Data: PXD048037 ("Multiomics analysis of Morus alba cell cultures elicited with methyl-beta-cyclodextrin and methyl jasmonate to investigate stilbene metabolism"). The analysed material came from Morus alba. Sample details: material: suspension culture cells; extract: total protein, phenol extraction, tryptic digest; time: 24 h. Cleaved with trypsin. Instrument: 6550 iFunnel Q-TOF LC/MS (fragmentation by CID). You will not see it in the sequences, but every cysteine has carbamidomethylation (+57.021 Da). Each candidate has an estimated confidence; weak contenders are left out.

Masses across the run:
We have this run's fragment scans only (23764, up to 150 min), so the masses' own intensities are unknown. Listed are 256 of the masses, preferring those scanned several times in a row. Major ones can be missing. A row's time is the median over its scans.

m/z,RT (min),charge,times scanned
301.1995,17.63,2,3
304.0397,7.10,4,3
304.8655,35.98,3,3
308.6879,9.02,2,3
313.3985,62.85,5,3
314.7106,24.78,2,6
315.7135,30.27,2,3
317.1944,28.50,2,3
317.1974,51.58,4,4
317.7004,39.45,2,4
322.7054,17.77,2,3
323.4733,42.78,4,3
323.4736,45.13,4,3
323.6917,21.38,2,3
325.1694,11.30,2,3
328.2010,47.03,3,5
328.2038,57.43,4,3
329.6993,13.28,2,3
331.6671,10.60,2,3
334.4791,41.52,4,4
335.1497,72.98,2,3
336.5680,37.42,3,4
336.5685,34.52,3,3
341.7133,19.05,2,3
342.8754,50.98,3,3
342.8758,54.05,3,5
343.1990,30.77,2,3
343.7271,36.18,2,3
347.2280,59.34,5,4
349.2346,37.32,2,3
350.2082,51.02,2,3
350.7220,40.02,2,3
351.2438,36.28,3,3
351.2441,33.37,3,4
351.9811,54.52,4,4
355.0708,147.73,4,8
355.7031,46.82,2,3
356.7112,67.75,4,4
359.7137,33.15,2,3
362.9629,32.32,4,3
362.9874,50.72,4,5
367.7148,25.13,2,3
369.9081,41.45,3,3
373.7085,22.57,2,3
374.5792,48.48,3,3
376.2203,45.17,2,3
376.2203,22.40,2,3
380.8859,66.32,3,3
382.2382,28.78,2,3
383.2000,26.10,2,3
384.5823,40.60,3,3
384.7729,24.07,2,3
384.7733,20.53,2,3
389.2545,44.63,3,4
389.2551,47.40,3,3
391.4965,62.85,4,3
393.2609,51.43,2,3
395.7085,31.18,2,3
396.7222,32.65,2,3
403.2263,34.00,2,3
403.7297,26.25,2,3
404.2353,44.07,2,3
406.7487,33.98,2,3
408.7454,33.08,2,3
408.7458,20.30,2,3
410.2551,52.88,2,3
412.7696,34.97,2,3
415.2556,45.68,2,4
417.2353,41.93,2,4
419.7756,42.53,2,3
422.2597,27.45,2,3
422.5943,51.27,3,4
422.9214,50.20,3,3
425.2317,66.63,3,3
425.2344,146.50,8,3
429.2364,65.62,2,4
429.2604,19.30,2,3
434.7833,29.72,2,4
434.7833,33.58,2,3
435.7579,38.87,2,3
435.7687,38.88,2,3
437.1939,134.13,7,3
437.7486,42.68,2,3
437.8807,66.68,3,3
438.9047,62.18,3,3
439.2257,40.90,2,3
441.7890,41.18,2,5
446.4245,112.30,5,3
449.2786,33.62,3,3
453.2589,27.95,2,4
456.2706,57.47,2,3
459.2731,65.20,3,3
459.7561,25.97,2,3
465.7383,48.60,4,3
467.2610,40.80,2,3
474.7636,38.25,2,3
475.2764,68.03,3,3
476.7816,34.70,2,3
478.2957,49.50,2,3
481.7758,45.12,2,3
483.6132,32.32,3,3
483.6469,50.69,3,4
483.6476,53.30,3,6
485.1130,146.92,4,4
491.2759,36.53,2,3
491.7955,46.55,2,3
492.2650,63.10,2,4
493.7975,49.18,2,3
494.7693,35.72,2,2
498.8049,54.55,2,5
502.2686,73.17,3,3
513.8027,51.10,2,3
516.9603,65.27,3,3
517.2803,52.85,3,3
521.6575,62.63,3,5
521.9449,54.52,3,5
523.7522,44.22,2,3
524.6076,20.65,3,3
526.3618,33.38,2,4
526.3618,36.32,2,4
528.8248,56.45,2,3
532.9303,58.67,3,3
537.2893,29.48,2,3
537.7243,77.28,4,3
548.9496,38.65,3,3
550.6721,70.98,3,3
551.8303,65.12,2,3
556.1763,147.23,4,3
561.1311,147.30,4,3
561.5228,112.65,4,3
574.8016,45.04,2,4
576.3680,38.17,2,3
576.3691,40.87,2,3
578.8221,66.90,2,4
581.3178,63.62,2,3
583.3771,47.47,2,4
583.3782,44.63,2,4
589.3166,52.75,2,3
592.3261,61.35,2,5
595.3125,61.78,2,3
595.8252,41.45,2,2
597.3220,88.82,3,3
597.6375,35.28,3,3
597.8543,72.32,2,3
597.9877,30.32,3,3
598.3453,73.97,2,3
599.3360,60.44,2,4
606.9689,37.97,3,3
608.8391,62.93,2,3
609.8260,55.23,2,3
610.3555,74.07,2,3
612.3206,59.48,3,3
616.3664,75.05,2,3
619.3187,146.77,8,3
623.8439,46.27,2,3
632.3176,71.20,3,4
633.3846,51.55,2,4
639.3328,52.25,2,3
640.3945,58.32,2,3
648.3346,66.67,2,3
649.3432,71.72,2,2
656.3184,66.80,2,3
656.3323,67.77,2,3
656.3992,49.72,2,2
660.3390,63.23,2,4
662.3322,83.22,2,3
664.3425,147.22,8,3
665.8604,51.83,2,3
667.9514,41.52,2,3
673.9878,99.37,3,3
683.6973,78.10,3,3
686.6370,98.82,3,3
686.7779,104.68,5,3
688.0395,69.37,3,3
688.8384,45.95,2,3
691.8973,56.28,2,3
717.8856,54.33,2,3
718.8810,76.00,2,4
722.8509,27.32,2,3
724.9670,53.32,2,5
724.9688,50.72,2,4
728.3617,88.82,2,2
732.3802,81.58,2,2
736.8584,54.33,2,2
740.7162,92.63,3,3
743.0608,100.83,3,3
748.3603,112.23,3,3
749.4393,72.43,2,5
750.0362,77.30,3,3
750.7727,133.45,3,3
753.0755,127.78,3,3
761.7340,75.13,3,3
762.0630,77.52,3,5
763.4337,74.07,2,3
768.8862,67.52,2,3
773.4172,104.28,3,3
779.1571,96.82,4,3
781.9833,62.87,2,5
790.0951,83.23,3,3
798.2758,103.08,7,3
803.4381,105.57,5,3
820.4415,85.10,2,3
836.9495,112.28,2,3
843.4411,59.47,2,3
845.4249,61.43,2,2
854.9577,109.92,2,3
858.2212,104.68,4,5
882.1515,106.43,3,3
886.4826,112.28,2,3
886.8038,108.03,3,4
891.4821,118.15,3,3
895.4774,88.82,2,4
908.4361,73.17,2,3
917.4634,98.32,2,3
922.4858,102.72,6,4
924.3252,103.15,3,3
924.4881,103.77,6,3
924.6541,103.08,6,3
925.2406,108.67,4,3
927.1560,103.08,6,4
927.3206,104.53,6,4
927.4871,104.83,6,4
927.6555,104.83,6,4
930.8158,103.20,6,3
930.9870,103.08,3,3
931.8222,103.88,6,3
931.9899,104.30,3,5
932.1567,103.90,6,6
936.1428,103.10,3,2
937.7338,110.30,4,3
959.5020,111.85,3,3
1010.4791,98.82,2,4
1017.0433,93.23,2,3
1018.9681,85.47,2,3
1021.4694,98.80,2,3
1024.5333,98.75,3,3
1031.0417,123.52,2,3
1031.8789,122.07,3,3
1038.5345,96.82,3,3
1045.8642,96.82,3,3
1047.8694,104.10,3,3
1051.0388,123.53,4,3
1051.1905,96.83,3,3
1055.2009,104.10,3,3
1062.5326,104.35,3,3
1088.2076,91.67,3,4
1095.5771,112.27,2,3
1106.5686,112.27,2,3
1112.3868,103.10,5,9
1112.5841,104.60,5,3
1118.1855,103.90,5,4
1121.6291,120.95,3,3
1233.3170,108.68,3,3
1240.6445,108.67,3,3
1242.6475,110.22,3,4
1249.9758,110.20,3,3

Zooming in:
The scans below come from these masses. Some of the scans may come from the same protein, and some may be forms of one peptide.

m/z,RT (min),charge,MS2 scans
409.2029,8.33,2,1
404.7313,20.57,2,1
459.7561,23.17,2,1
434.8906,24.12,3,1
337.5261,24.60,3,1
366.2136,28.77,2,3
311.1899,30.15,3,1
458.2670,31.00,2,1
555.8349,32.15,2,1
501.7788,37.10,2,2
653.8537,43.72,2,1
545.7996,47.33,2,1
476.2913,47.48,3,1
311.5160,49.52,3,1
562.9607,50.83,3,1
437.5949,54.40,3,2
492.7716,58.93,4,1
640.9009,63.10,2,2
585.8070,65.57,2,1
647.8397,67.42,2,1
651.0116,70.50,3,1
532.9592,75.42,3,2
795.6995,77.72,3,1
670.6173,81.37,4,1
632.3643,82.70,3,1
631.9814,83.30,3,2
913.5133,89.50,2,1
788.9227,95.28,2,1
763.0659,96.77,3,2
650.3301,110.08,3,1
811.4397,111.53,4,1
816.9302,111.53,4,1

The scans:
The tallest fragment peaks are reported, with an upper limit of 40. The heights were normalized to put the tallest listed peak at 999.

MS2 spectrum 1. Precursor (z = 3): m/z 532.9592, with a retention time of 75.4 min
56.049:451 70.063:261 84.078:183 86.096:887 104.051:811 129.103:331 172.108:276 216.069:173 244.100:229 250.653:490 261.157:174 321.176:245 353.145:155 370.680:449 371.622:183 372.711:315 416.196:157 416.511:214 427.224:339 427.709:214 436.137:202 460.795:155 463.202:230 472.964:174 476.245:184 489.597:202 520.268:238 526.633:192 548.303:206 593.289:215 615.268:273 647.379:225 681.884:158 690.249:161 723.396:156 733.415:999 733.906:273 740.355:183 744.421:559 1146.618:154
Candidate peptides:
#1 MPNLHFLPVNLSSK 99%
Explained peaks: imm P = 70.063; imm L/I = 86.096; imm M = 104.051; y1-H2O = 129.103; y3 = 321.176; b6^2 = 370.680; y7^2 = 372.711; b7^2 = 427.224; y5 = 548.303; b5 = 593.289; y6 = 647.379; y13^2 = 733.415; b6 = 740.355; y7 = 744.421

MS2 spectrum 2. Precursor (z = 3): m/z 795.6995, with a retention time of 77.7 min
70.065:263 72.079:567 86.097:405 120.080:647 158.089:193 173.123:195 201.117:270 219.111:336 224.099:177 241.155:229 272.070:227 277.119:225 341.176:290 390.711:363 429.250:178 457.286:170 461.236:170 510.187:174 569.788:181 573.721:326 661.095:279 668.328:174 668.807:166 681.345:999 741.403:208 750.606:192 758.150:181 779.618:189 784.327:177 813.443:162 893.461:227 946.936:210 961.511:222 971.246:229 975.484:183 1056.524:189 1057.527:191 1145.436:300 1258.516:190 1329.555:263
Candidate peptides:
#1 CQ(-17.03)ADSGSTHFALAFEVPGGWHK 40%
Explained peaks: imm P = 70.065; imm V = 72.079; imm L/I = 86.097; imm F = 120.080; int. FA = 219.111; b2 = 272.070; int. FE = 277.119; y6^2 = 341.176; y7^2 = 390.711; y6 = 681.345; y9 = 1056.524; y9+i = 1057.527; b11 = 1145.436; b12 = 1258.516; b13 = 1329.555

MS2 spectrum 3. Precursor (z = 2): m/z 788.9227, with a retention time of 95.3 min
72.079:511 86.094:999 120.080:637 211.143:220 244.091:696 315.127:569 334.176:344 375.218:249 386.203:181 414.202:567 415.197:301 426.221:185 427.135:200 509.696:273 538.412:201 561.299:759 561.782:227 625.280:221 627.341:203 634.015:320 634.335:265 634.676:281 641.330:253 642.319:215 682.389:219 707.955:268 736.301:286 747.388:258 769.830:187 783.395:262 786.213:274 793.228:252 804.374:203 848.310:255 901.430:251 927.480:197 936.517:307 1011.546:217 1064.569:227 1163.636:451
Candidate peptides:
#1 DGAAVVQYLVWLDK 99%
Explained peaks: imm V = 72.079; imm L/I = 86.094; b3 = 244.091; b4 = 315.127; y3 = 375.218; a5 = 386.203; b5 = 414.202; int. WLD = 415.197; y4 = 561.299; b7 = 641.330; b8 = 804.374; y7 = 936.517; y8 = 1064.569; y9 = 1163.636

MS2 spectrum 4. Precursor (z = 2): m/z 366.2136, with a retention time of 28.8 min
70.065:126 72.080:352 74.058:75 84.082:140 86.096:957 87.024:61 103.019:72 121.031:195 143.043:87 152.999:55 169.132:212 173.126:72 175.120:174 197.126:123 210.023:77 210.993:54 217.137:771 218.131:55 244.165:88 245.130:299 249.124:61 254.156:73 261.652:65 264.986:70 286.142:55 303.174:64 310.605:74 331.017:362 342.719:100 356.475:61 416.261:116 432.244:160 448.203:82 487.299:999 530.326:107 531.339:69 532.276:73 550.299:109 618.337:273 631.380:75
Candidate peptides:
#1 LMAAAVR 90%
Explained peaks: imm V = 72.080; imm L/I = 86.096; y1 = 175.120; a2 = 217.137; b2 = 245.130; y4 = 416.261; y5 = 487.299; y6 = 618.337

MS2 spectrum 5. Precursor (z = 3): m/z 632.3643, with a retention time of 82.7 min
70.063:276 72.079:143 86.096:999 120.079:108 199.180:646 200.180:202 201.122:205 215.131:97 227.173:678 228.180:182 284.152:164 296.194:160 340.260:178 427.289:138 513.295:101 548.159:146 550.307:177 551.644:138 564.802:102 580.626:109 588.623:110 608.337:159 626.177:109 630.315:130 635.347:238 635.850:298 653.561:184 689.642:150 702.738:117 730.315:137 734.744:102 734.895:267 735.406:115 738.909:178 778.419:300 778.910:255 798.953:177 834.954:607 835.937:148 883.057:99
Candidate peptides:
#1 LILSGAAPLSTHVEAFLR 60%
Explained peaks: imm P = 70.063; imm V = 72.079; imm L/I = 86.096; imm F = 120.079; a2 = 199.180; int. LS = 201.122; b2 = 227.173; b3 = 340.260; b4 = 427.289; y5 = 635.347; y14^2 = 734.895; y15^2 = 778.419; y16^2 = 834.954

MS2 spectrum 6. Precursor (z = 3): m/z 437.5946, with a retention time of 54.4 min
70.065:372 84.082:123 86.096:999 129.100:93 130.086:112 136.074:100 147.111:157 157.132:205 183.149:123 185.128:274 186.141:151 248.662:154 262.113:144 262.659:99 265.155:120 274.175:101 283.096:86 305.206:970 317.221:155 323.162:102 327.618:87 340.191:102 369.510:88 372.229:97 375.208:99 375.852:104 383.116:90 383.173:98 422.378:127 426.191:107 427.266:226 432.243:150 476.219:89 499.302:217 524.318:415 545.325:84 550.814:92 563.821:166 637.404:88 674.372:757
Candidate peptides:
#1 ALKNPIELDGLK 99%
Explained peaks: imm P = 70.065; imm L/I = 86.096; y1-H2O = 129.100; y1-NH3 = 130.086; y1 = 147.111; a2 = 157.132; b2 = 185.128; b5^2 = 262.659; y3 = 317.221; b7-NH3^2 = 375.208; b4 = 427.266; y4 = 432.243; b5 = 524.318; y5 = 545.325; y10^2 = 563.821; b6 = 637.404; y6 = 674.372

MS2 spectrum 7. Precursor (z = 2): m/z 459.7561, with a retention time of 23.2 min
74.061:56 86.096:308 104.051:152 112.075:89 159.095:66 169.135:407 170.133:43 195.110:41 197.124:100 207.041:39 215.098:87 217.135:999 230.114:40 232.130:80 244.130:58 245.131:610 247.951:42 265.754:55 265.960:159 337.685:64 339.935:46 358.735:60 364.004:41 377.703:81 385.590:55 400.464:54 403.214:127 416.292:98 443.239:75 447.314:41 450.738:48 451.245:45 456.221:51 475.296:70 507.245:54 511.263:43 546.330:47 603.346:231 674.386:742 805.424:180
Candidate peptides:
#1 LMAGAAGTVK 98%
Explained peaks: imm T = 74.061; imm L/I = 86.096; imm M = 104.051; a2 = 217.135; int. AGT = 230.114; b2 = 245.131; y9^2 = 403.214; precursor-NH3^2 = 451.245; y5 = 475.296; y6 = 546.330; y7 = 603.346; y8 = 674.386; y9 = 805.424

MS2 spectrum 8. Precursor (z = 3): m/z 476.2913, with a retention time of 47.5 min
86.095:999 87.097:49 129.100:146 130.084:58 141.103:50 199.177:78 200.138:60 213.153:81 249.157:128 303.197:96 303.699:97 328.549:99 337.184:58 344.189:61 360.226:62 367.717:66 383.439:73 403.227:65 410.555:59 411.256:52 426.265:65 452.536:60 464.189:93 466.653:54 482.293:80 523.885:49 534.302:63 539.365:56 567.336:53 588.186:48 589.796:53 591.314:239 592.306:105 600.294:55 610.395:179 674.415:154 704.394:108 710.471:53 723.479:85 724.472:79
Candidate peptides:
#1 AIKPTVLIGSSGVGK 90%
Explained peaks: imm L/I = 86.095; imm L/I+i = 87.097; y1-NH3 = 130.084; y8-NH3^2 = 344.189; y4 = 360.226; b10-NH3^2 = 482.293; y7 = 591.314; b6 = 610.395; y8 = 704.394; b7 = 723.479

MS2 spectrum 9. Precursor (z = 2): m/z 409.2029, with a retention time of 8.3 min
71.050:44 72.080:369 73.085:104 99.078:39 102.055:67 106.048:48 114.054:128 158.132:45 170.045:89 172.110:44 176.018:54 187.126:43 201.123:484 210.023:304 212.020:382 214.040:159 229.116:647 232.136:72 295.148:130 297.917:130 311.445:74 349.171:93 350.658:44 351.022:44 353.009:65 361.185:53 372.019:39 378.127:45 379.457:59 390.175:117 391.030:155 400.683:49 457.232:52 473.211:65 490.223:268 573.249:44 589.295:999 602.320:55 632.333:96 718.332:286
Candidate peptides:
#1 VEVEEGR 90%
Explained peaks: imm V = 72.080; imm E = 102.055; a2 = 201.123; b2 = 229.116; y2 = 232.136; y5^2 = 295.148; y3 = 361.185; precursor-NH3^2 = 400.683; b4 = 457.232; y4 = 490.223; y5 = 589.295; y6 = 718.332

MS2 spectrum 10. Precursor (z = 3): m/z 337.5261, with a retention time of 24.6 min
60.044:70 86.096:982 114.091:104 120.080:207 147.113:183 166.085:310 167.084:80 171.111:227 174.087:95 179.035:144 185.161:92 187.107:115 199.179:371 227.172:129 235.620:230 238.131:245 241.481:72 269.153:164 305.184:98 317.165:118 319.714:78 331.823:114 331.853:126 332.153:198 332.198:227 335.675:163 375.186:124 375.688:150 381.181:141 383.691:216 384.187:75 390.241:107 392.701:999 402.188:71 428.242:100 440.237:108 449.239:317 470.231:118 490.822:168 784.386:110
Candidate peptides:
#1 LIGGSLADHK 99%
Explained peaks: imm S = 60.044; imm L/I = 86.096; y1 = 147.113; int. IG = 171.111; a2 = 199.179; b2 = 227.172; y4^2 = 235.620; precursor-NH3^3 = 331.853; y6^2 = 335.675; y3-H2O = 381.181; y8-H2O^2 = 383.691; y8-NH3^2 = 384.187; y8^2 = 392.701; b5 = 428.242; y9-H2O^2 = 440.237; y9^2 = 449.239; y4 = 470.231; y8 = 784.386

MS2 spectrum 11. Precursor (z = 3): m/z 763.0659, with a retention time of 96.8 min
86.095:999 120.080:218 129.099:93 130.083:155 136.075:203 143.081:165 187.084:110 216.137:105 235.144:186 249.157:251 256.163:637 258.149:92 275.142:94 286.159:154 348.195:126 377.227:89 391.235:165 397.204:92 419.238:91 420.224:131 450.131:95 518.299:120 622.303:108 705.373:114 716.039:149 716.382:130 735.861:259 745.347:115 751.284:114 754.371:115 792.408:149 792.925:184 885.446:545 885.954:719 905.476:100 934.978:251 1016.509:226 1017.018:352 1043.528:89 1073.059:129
Candidate peptides:
#1 AALYVWLEVEAHQFEPVASK 90%
Explained peaks: imm L/I = 86.095; imm F = 120.080; imm Y = 136.075; b2 = 143.081; y2-H2O = 216.137; b3 = 256.163; b5 = 518.299; y13^2 = 735.861; y14^2 = 792.408; y15^2 = 885.446; y15^2+i = 885.954; y8 = 905.476; y16^2 = 934.978; y17^2 = 1016.509; y17^2+i = 1017.018; y18^2 = 1073.059

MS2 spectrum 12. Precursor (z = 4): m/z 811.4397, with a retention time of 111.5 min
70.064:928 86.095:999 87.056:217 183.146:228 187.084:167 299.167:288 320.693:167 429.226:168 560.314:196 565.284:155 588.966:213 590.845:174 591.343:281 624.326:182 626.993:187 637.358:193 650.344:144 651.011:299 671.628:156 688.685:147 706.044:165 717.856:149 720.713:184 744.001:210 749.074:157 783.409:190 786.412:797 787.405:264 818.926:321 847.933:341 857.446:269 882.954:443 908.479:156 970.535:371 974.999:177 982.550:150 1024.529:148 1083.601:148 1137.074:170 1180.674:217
Candidate peptides:
#1 NPEALVLEAIHSAGYAGALANPLLAPESAINR 90%
Explained peaks: imm P = 70.064; imm L/I = 86.095; a1 = 87.056; y8^2 = 429.226; y5 = 560.314; y11^2 = 590.845; b6 = 624.326; b15^2 = 783.409; y7 = 786.412; b16^2 = 818.926; y8 = 857.446; b18^2 = 882.954; y9 = 970.535; b20^2 = 974.999; y10 = 1083.601; y11 = 1180.674

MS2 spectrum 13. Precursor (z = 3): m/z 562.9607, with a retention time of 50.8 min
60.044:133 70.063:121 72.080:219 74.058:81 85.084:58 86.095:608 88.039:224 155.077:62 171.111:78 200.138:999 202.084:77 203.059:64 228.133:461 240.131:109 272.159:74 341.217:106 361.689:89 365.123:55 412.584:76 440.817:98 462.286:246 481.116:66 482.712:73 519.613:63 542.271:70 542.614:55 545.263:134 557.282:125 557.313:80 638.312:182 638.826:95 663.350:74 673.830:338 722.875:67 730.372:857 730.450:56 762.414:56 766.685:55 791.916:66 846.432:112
Candidate peptides:
#1 NILASVGADADEDRIK 90%
Explained peaks: imm S = 60.044; imm V = 72.080; imm L/I = 86.095; imm D = 88.039; a2 = 200.138; b2 = 228.133; int. LAS = 272.159; b3 = 341.217; y10^2 = 545.263; precursor-NH3^3 = 557.282; y12^2 = 638.312; y13^2 = 673.830; y14^2 = 730.372; y7 = 846.432

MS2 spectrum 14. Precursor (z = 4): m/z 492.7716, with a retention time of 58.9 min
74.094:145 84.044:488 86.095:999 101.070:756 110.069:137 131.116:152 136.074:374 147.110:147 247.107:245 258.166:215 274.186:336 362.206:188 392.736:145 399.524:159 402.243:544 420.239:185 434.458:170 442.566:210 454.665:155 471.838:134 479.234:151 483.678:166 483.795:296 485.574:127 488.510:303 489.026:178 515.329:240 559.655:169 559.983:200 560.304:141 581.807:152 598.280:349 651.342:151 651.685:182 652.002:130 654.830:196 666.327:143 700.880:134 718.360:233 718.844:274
Candidate peptides:
#1 QYYLQHIHELQLQVR 85%
Explained peaks: imm E-H2O = 84.044; imm L/I = 86.095; a1 = 101.070; imm H = 110.069; imm Y = 136.074; y4^2 = 258.166; y2 = 274.186; y3 = 402.243; b10^3 = 442.566; precursor-NH3^4 = 488.510; y4 = 515.329; y13^3 = 559.655; b9-NH3^2 = 598.280; b10-NH3^2 = 654.830; y11^2 = 700.880; b11-H2O^2 = 718.360; b11-NH3^2 = 718.844

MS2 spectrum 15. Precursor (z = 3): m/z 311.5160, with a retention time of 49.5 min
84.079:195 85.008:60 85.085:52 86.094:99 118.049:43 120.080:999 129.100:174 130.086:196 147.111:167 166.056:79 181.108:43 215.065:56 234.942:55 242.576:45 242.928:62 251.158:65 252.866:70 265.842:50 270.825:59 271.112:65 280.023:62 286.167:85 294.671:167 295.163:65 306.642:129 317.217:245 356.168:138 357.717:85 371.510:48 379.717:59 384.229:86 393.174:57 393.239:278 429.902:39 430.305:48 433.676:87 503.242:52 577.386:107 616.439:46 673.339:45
Candidate peptides:
#1 FAHFLGIK 99%
Explained peaks: imm K-NH3 = 84.079; imm L/I = 86.094; imm F = 120.080; y1-H2O = 129.100; y1-NH3 = 130.086; y1 = 147.111; y3 = 317.217; b3 = 356.168; y6^2 = 357.717; y7^2 = 393.239; y4 = 430.305; b4 = 503.242; b6 = 673.339

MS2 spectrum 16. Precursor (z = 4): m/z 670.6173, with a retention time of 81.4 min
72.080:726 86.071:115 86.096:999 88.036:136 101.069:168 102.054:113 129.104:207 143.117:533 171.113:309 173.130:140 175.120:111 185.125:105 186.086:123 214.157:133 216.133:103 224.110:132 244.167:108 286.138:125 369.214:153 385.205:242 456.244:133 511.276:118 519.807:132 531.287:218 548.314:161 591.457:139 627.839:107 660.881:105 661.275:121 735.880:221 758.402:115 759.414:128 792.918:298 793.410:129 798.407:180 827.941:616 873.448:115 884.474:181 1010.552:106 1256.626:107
Candidate peptides:
#1 AVDVVANELIAISKPGEVDQVQLDR at M+1 90%
Explained peaks: imm V = 72.080; imm L/I = 86.096; imm Q = 101.069; imm E = 102.054; a2 = 143.117; b2 = 171.113; y1 = 175.120; int. AN = 186.086; int. SK = 216.133; b3 = 286.138; b4 = 385.205; int. VQLD = 456.244; y4 = 531.287; y23^4 = 627.839; y13^2 = 735.880; y6 = 758.402; b8 = 798.407; y15^2 = 827.941; y7 = 873.448; y16^2 = 884.474

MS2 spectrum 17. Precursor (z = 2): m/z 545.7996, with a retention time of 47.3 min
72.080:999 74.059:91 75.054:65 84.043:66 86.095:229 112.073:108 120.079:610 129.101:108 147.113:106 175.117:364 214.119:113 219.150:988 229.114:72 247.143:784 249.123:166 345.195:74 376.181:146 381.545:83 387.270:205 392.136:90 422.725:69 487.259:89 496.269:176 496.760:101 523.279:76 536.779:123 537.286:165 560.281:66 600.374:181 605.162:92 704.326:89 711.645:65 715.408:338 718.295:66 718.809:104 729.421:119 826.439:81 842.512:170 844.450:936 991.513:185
Candidate peptides:
#1 VFEDNVLVR 99%
Explained peaks: imm V = 72.080; imm E-H2O = 84.043; imm L/I = 86.095; imm F = 120.079; y1 = 175.117; int. NV = 214.119; a2 = 219.150; b2 = 247.143; b3 = 376.181; y3 = 387.270; y7^2 = 422.725; y8-H2O^2 = 487.259; y8^2 = 496.269; precursor-NH3^2 = 537.286; y5 = 600.374; b6 = 704.326; y6 = 715.408; y7-H2O = 826.439; y7 = 844.450; y8 = 991.513

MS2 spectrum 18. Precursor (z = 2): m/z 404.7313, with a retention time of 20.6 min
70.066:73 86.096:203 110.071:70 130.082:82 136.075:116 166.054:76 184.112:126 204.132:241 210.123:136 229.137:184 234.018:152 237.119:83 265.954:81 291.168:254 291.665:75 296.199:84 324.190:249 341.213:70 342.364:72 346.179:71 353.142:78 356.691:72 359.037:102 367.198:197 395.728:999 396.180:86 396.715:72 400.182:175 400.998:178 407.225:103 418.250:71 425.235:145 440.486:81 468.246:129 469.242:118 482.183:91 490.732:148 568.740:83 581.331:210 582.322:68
Candidate peptides:
#1 QVLTYGK 90%
Explained peaks: imm L/I = 86.096; imm Y = 136.075; y2 = 204.132; b2-H2O = 210.123; y5^2 = 291.168; b3-NH3 = 324.190; b3 = 341.213; y3 = 367.198; precursor-H2O^2 = 395.728; b4-NH3 = 425.235; y4 = 468.246; y5 = 581.331

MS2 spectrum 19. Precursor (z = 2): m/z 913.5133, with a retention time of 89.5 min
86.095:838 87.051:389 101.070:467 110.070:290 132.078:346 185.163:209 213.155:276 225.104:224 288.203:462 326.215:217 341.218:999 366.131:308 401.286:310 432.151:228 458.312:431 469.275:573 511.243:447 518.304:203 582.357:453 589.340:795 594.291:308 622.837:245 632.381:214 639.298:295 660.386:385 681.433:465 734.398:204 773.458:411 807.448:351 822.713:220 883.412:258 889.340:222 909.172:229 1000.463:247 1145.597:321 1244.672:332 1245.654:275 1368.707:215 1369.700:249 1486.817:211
Candidate peptides:
#1 VIQQLVENEIAMGILR 99%
Explained peaks: imm L/I = 86.095; imm Q = 101.070; a2 = 185.163; y2 = 288.203; b3 = 341.218; y3 = 401.286; y4 = 458.312; b4 = 469.275; b5 = 582.357; y5 = 589.340; y11^2 = 622.837; y6 = 660.386; b6 = 681.433; y13-H2O^2 = 734.398; y7 = 773.458; y14^2 = 807.448; y10 = 1145.597; y11 = 1244.672; b12 = 1368.707; b12+i = 1369.700

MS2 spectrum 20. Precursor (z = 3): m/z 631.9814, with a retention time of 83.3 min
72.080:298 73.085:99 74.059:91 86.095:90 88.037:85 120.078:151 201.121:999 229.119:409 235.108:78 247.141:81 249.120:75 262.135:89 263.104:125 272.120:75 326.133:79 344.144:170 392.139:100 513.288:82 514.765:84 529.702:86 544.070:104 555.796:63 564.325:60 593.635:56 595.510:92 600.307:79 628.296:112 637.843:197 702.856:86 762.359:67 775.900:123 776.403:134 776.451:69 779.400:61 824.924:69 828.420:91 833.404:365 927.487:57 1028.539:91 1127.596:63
Candidate peptides:
#1 DLDFEFVTVDLSTGAHK 99%
Explained peaks: imm V = 72.080; y1^2 = 74.059; imm L/I = 86.095; imm F = 120.078; a2 = 201.121; b2 = 229.119; int. DF-CO = 235.108; int. FV = 247.141; int. DF = 263.104; b3-H2O = 326.133; b3 = 344.144; y5 = 513.288; y10^2 = 514.765; y11-NH3^2 = 555.796; y16^3 = 593.635; y6 = 600.307; y12^2 = 637.843; y14^2 = 775.900; y14^2+i = 776.403; y8 = 828.420; y15^2 = 833.404; y9 = 927.487; y10 = 1028.539; y11 = 1127.596

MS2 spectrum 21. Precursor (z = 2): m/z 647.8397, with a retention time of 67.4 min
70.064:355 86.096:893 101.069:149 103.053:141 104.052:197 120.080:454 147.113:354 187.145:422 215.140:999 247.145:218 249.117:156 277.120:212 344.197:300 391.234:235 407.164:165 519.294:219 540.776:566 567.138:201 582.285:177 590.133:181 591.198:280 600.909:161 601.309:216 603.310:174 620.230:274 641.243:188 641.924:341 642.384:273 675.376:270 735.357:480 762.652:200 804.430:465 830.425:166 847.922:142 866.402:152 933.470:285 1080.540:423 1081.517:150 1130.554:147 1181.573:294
Candidate peptides:
#1 LTFEEGVQMLK 99%
Explained peaks: imm L/I = 86.096; imm M = 104.052; imm F = 120.080; y1 = 147.113; a2 = 187.145; b2 = 215.140; int. FE = 277.120; b3-H2O = 344.197; y3 = 391.234; y4 = 519.294; y9^2 = 540.776; y10-H2O^2 = 582.285; y6 = 675.376; y7 = 804.430; y8 = 933.470; y9 = 1080.540; b10-H2O = 1130.554; y10 = 1181.573

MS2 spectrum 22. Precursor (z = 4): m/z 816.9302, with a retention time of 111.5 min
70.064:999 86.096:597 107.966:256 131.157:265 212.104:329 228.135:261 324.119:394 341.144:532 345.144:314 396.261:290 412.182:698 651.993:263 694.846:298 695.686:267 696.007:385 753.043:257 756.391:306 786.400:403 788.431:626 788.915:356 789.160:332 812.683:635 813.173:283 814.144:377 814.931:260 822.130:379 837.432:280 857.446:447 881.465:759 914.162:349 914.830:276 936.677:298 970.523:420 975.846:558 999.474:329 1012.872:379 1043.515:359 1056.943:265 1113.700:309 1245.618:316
Candidate peptides:
#1 NPEALVLEAIHSAGYAGALANPLLAPESAINR with a sodium ion in place of a proton (+21.982 Da) (unlocalised) 40%
Explained peaks: imm P = 70.064; imm L/I = 86.096; b2 = 212.104; b3-NH3 = 324.119; b3 = 341.144; b4 = 412.182; y7 = 786.400; precursor-NH3^4 = 812.683; y8 = 857.446; y27^3 = 914.162; y9 = 970.523

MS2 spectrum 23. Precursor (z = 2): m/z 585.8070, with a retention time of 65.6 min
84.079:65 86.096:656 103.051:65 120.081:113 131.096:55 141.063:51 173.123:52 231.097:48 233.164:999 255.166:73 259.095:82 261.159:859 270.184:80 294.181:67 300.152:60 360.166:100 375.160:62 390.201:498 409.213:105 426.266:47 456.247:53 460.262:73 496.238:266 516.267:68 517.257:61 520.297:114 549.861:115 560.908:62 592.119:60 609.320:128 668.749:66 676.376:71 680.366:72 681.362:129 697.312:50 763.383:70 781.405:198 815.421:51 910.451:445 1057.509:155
Candidate peptides:
#1 LFETALSDFK 99%
Explained peaks: imm K-NH3 = 84.079; imm L/I = 86.096; imm F = 120.081; int. ET = 231.097; a2 = 233.164; b2 = 261.159; y2 = 294.181; b3 = 390.201; y3 = 409.213; y4 = 496.238; y5 = 609.320; y6 = 680.366; y7-H2O = 763.383; y7 = 781.405; y8 = 910.451; y9 = 1057.509

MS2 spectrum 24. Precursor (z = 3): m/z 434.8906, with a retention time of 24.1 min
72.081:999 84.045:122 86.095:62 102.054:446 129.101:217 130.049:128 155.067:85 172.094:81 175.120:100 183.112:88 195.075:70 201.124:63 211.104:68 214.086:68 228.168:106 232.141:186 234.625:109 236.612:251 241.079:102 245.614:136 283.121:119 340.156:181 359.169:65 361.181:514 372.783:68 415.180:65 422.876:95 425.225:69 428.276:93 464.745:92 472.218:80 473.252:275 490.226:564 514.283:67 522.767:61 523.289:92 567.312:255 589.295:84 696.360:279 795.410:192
Against scan 9, this peptide measures about 485.26 Da heavier. Recurring here: scan 9's y2, y3, y4 and y5.
Candidate peptides:
#1 EEVKVEVEEGR 99%
Explained peaks: imm V = 72.081; imm E-H2O = 84.045; a1 = 102.054; y1 = 175.120; y2 = 232.141; b4-H2O^2 = 234.625; y4-H2O^2 = 236.612; b2-H2O = 241.079; y4^2 = 245.614; b3-H2O = 340.156; y3 = 361.181; int. VEEG = 415.180; y8-NH3^2 = 464.745; y4-H2O = 472.218; y8^2 = 473.252; y4 = 490.226; y9-NH3^2 = 514.283; b5-H2O = 567.312; y5 = 589.295; b6-H2O = 696.360; b7-H2O = 795.410

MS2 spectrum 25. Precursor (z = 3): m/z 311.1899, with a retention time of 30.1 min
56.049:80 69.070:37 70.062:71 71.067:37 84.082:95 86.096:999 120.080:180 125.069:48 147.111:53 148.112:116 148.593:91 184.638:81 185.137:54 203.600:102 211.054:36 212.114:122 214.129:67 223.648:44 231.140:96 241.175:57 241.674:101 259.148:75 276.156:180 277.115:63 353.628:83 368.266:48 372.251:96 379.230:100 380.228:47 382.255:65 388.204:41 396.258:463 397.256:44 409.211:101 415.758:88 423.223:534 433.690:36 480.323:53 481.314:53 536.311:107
Candidate peptides:
#1 GKPIIFEK 55%
Explained peaks: imm L/I = 86.096; imm F = 120.080; y1 = 147.111; y3-NH3^2 = 203.600; y3^2 = 212.114; y2 = 276.156; int. FE = 277.115; a4 = 368.266; b4-NH3 = 379.230; b4 = 396.258; y3 = 423.223; y4 = 536.311

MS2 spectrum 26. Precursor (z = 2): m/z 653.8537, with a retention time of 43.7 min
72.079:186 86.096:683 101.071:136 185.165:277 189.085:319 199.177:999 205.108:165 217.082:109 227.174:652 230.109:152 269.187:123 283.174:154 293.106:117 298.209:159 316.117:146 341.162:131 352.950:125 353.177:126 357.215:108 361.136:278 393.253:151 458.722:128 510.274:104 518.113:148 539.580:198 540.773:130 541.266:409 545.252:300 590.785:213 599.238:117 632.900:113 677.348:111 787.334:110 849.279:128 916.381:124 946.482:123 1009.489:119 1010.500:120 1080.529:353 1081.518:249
Candidate peptides:
#1 LIAGSSEGGAAVFK 60%
Explained peaks: imm V = 72.079; imm L/I = 86.096; a2 = 199.177; b2 = 227.174; b3 = 298.209; int. GSSE = 361.136; y3 = 393.253; y12^2 = 540.773; y11 = 1009.489; y11+i = 1010.500; y12 = 1080.529

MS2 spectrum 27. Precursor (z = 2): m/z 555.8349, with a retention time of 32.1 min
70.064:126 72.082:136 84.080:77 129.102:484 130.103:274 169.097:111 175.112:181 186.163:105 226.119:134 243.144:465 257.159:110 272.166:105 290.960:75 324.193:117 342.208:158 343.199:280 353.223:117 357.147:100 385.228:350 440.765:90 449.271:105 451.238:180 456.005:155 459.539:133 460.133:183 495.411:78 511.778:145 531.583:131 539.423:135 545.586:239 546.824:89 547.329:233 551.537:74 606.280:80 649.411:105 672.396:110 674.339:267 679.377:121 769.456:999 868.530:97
Candidate peptides:
#1 VNKPPLSLSR 90%
Explained peaks: imm P = 70.064; imm V = 72.082; imm K-NH3 = 84.080; b3-H2O = 324.193; b3 = 342.208; y7^2 = 385.228; y8-NH3^2 = 440.765; y8^2 = 449.271; precursor-H2O^2 = 546.824; precursor-NH3^2 = 547.329; b6 = 649.411; y6 = 672.396; y7 = 769.456

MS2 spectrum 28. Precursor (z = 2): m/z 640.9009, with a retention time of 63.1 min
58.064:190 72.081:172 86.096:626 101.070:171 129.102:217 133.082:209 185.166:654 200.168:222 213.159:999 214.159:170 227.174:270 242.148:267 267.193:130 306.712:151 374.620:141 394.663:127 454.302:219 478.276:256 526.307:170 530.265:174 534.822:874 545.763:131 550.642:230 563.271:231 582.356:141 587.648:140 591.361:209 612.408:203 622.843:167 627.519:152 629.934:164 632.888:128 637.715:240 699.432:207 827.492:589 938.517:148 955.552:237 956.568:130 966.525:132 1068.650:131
Candidate peptides:
#1 VLLQQSPLALAK 99%
Explained peaks: imm V = 72.081; imm L/I = 86.096; imm Q = 101.070; y1-H2O = 129.102; a2 = 185.166; b2 = 213.159; int. LL = 227.174; int. LQ = 242.148; y6^2 = 306.712; b4 = 454.302; y9^2 = 478.276; y10-NH3^2 = 526.307; y10^2 = 534.822; b5 = 582.356; y11^2 = 591.361; y6 = 612.408; y7 = 699.432; y8 = 827.492; y9-NH3 = 938.517; y9 = 955.552; y10 = 1068.650

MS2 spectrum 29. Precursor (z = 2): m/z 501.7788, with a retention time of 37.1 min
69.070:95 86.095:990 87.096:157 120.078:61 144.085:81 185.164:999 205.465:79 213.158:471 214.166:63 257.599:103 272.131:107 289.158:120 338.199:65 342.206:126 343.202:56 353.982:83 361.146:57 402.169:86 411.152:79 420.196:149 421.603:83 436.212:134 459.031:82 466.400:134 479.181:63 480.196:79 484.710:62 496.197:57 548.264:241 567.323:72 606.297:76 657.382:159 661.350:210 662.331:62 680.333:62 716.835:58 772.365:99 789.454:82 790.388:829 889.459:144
Candidate peptides:
#1 IVEIQMNR 90%
Explained peaks: imm L/I = 86.095; a2 = 185.164; b2 = 213.158; y2-NH3 = 272.131; y2 = 289.158; b3 = 342.206; y3 = 420.196; y4 = 548.264; y5 = 661.350; y6-H2O = 772.365; y6 = 790.388; y7 = 889.459

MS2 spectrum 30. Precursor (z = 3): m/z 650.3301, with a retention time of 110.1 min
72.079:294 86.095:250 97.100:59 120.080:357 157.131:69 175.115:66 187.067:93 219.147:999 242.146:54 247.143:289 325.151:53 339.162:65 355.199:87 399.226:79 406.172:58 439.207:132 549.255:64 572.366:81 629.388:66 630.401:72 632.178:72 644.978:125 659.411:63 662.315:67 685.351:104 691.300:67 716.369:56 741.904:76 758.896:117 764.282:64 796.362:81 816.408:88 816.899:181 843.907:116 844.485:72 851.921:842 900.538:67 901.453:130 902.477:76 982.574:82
Candidate peptides: none found

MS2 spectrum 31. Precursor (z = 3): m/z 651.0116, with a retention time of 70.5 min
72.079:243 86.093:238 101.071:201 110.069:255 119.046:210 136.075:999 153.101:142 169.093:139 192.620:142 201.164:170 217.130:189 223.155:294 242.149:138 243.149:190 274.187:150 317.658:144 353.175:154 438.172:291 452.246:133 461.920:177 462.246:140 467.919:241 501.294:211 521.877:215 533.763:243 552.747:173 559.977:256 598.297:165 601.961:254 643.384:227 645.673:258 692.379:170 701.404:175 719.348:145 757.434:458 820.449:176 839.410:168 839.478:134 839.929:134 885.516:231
Candidate peptides:
#1 (-17.03)-QYYLQHIHELQLQVR 90%
Explained peaks: imm V = 72.079; imm Q = 101.071; imm H = 110.069; imm Y = 136.075; y2 = 274.187; b3 = 438.172; b8^2 = 533.763; y5 = 643.384; y11-NH3^2 = 692.379; y12^2 = 757.434; b13^2 = 839.410; y7 = 885.516

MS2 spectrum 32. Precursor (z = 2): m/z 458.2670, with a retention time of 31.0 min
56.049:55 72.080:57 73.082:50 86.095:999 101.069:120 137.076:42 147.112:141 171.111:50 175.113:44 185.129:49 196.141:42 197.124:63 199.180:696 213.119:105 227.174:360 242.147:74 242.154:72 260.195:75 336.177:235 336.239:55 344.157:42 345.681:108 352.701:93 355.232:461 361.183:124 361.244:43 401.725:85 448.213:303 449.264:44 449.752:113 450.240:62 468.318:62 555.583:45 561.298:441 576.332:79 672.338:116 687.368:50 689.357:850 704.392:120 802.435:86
Candidate peptides:
#1 ILQISGER 99%
Explained peaks: imm L/I = 86.095; a2 = 199.180; b2 = 227.174; int. LQ = 242.147; y6-H2O^2 = 336.177; y3-NH3 = 344.157; b3 = 355.232; y3 = 361.183; y7^2 = 401.725; y4 = 448.213; precursor-H2O^2 = 449.264; precursor-NH3^2 = 449.752; b4 = 468.318; y5 = 561.298; y6-NH3 = 672.338; y6 = 689.357; y7 = 802.435

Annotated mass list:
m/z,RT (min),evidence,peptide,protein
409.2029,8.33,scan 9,VEVEEGR,Uncharacterized protein (W9T1P1)
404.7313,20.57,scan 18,QVLTYGK,a-MPP
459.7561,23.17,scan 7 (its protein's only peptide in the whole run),LMAGAAGTVK,Succinate-semialdehyde dehydrogenase (W9RD35) (rests on one peptide)
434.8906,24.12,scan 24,EEVKVEVEEGR,Uncharacterized protein (W9T1P1)
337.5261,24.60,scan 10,LIGGSLADHK,a variant or close relative of Malic enzyme (W9S793)
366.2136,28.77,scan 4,LMAAAVR,transaldolase (W9RGJ1)
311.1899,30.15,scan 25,GKPIIFEK (uncertain),"Activator of 90 kDa heat shock protein ATPase-1-like protein (W9SFX3), if the peptide is right"
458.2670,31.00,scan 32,ILQISGER,Uncharacterized protein (W9T1P1)
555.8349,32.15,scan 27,VNKPPLSLSR,60S ribosomal protein L18-2 (W9RVZ7)
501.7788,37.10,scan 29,IVEIQMNR,Chaperone protein (W9QX74)
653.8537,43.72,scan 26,LIAGSSEGGAAVFK (uncertain),"aspartate--tRNA ligase (W9R9R3), if the peptide is right"
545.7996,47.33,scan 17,VFEDNVLVR,4-hydroxy-4-methyl-2-oxoglutarate aldolase (W9SHH1)
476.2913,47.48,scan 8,AIKPTVLIGSSGVGK,Malic enzyme (W9S793)
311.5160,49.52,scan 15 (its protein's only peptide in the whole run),FAHFLGIK,DEAD-box ATP-dependent RNA helicase 21 (W9QT89) (rests on one peptide)
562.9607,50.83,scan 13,NILASVGADADEDRIK,60S acidic ribosomal protein P2-4 (W9QSW8)
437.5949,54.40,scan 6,ALKNPIELDGLK,Putative Xaa-Pro aminopeptidase P (W9RAY7)
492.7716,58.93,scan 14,QYYLQHIHELQLQVR,26S protease regulatory subunit 8-A-like protein (W9RJE4)
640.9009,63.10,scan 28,VLLQQSPLALAK,Putative Xaa-Pro aminopeptidase P (W9RAY7)
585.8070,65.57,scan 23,LFETALSDFK,26S proteasome non-ATPase regulatory subunit 11 (W9SB87)
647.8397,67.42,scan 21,LTFEEGVQMLK,aspartate--tRNA ligase (W9R9R3)
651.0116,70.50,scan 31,(-17.03)-QYYLQHIHELQLQVR,26S protease regulatory subunit 8-A-like protein (W9RJE4)
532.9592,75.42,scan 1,MPNLHFLPVNLSSK,Uricase (W9QVV0)
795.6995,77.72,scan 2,CQ(-17.03)ADSGSTHFALAFEVPGGWHK (only a guess),"a-MPP, if the peptide is right"
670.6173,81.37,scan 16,AVDVVANELIAISKPGEVDQVQLDR at M+1,a-MPP
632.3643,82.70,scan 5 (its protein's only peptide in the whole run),LILSGAAPLSTHVEAFLR (uncertain),"Long-chain-fatty-acid--CoA ligase (W9QCV7), if the peptide is right (rests on one peptide)"
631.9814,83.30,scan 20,DLDFEFVTVDLSTGAHK,glutathione transferase (W9QLQ7)
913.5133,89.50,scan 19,VIQQLVENEIAMGILR,Chaperone protein (W9QX74)
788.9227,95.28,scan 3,DGAAVVQYLVWLDK,Putative Xaa-Pro aminopeptidase P (W9RAY7)
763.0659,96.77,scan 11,AALYVWLEVEAHQFEPVASK,glutathione transferase (W9QLQ7)
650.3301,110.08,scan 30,unknown,-
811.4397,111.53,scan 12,NPEALVLEAIHSAGYAGALANPLLAPESAINR,a-MPP
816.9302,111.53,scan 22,"NPEALVLEAIHSAGYAGALANPLLAPESAINR and a sodium ion in place of a proton (+21.982 Da), position not fixed by the fragments (only a guess)","a-MPP, if the peptide is right"

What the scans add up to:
- Scans 3, 6 and 28: 3 peptides of Putative Xaa-Pro aminopeptidase P (L484_009039, W9RAY7, Morus notabilis). These scans cover residues 310-333 and 339-352 of its 660 residues.
- Scans 8 and 10: 2 peptides of Malic enzyme (L484_010734, W9S793, Morus notabilis) or of its close relatives.
- Scans 9, 24 and 32: 3 peptides of Uncharacterized protein (L484_000338, W9T1P1, Morus notabilis). These scans cover residues 74-92 of its 161 residues.
- Scans 11 and 20: 2 peptides of glutathione transferase (L484_009076, W9QLQ7, Morus notabilis). These scans cover residues 26-42 and 139-158 of its 257 residues.
- Scans 12, 16 and 18: 3 peptides of Complex III subunit II (a-MPP, Q948V5, Morus alba). These scans cover residues 204-235, 395-419 and 445-451 of its 506 residues. Scans 2 and 22 may belong here too.
- Scans 19 and 29: 2 peptides of Chaperone protein (L484_013650, W9QX74, Morus notabilis). These scans cover residues 880-887 and 926-941 of its 985 residues.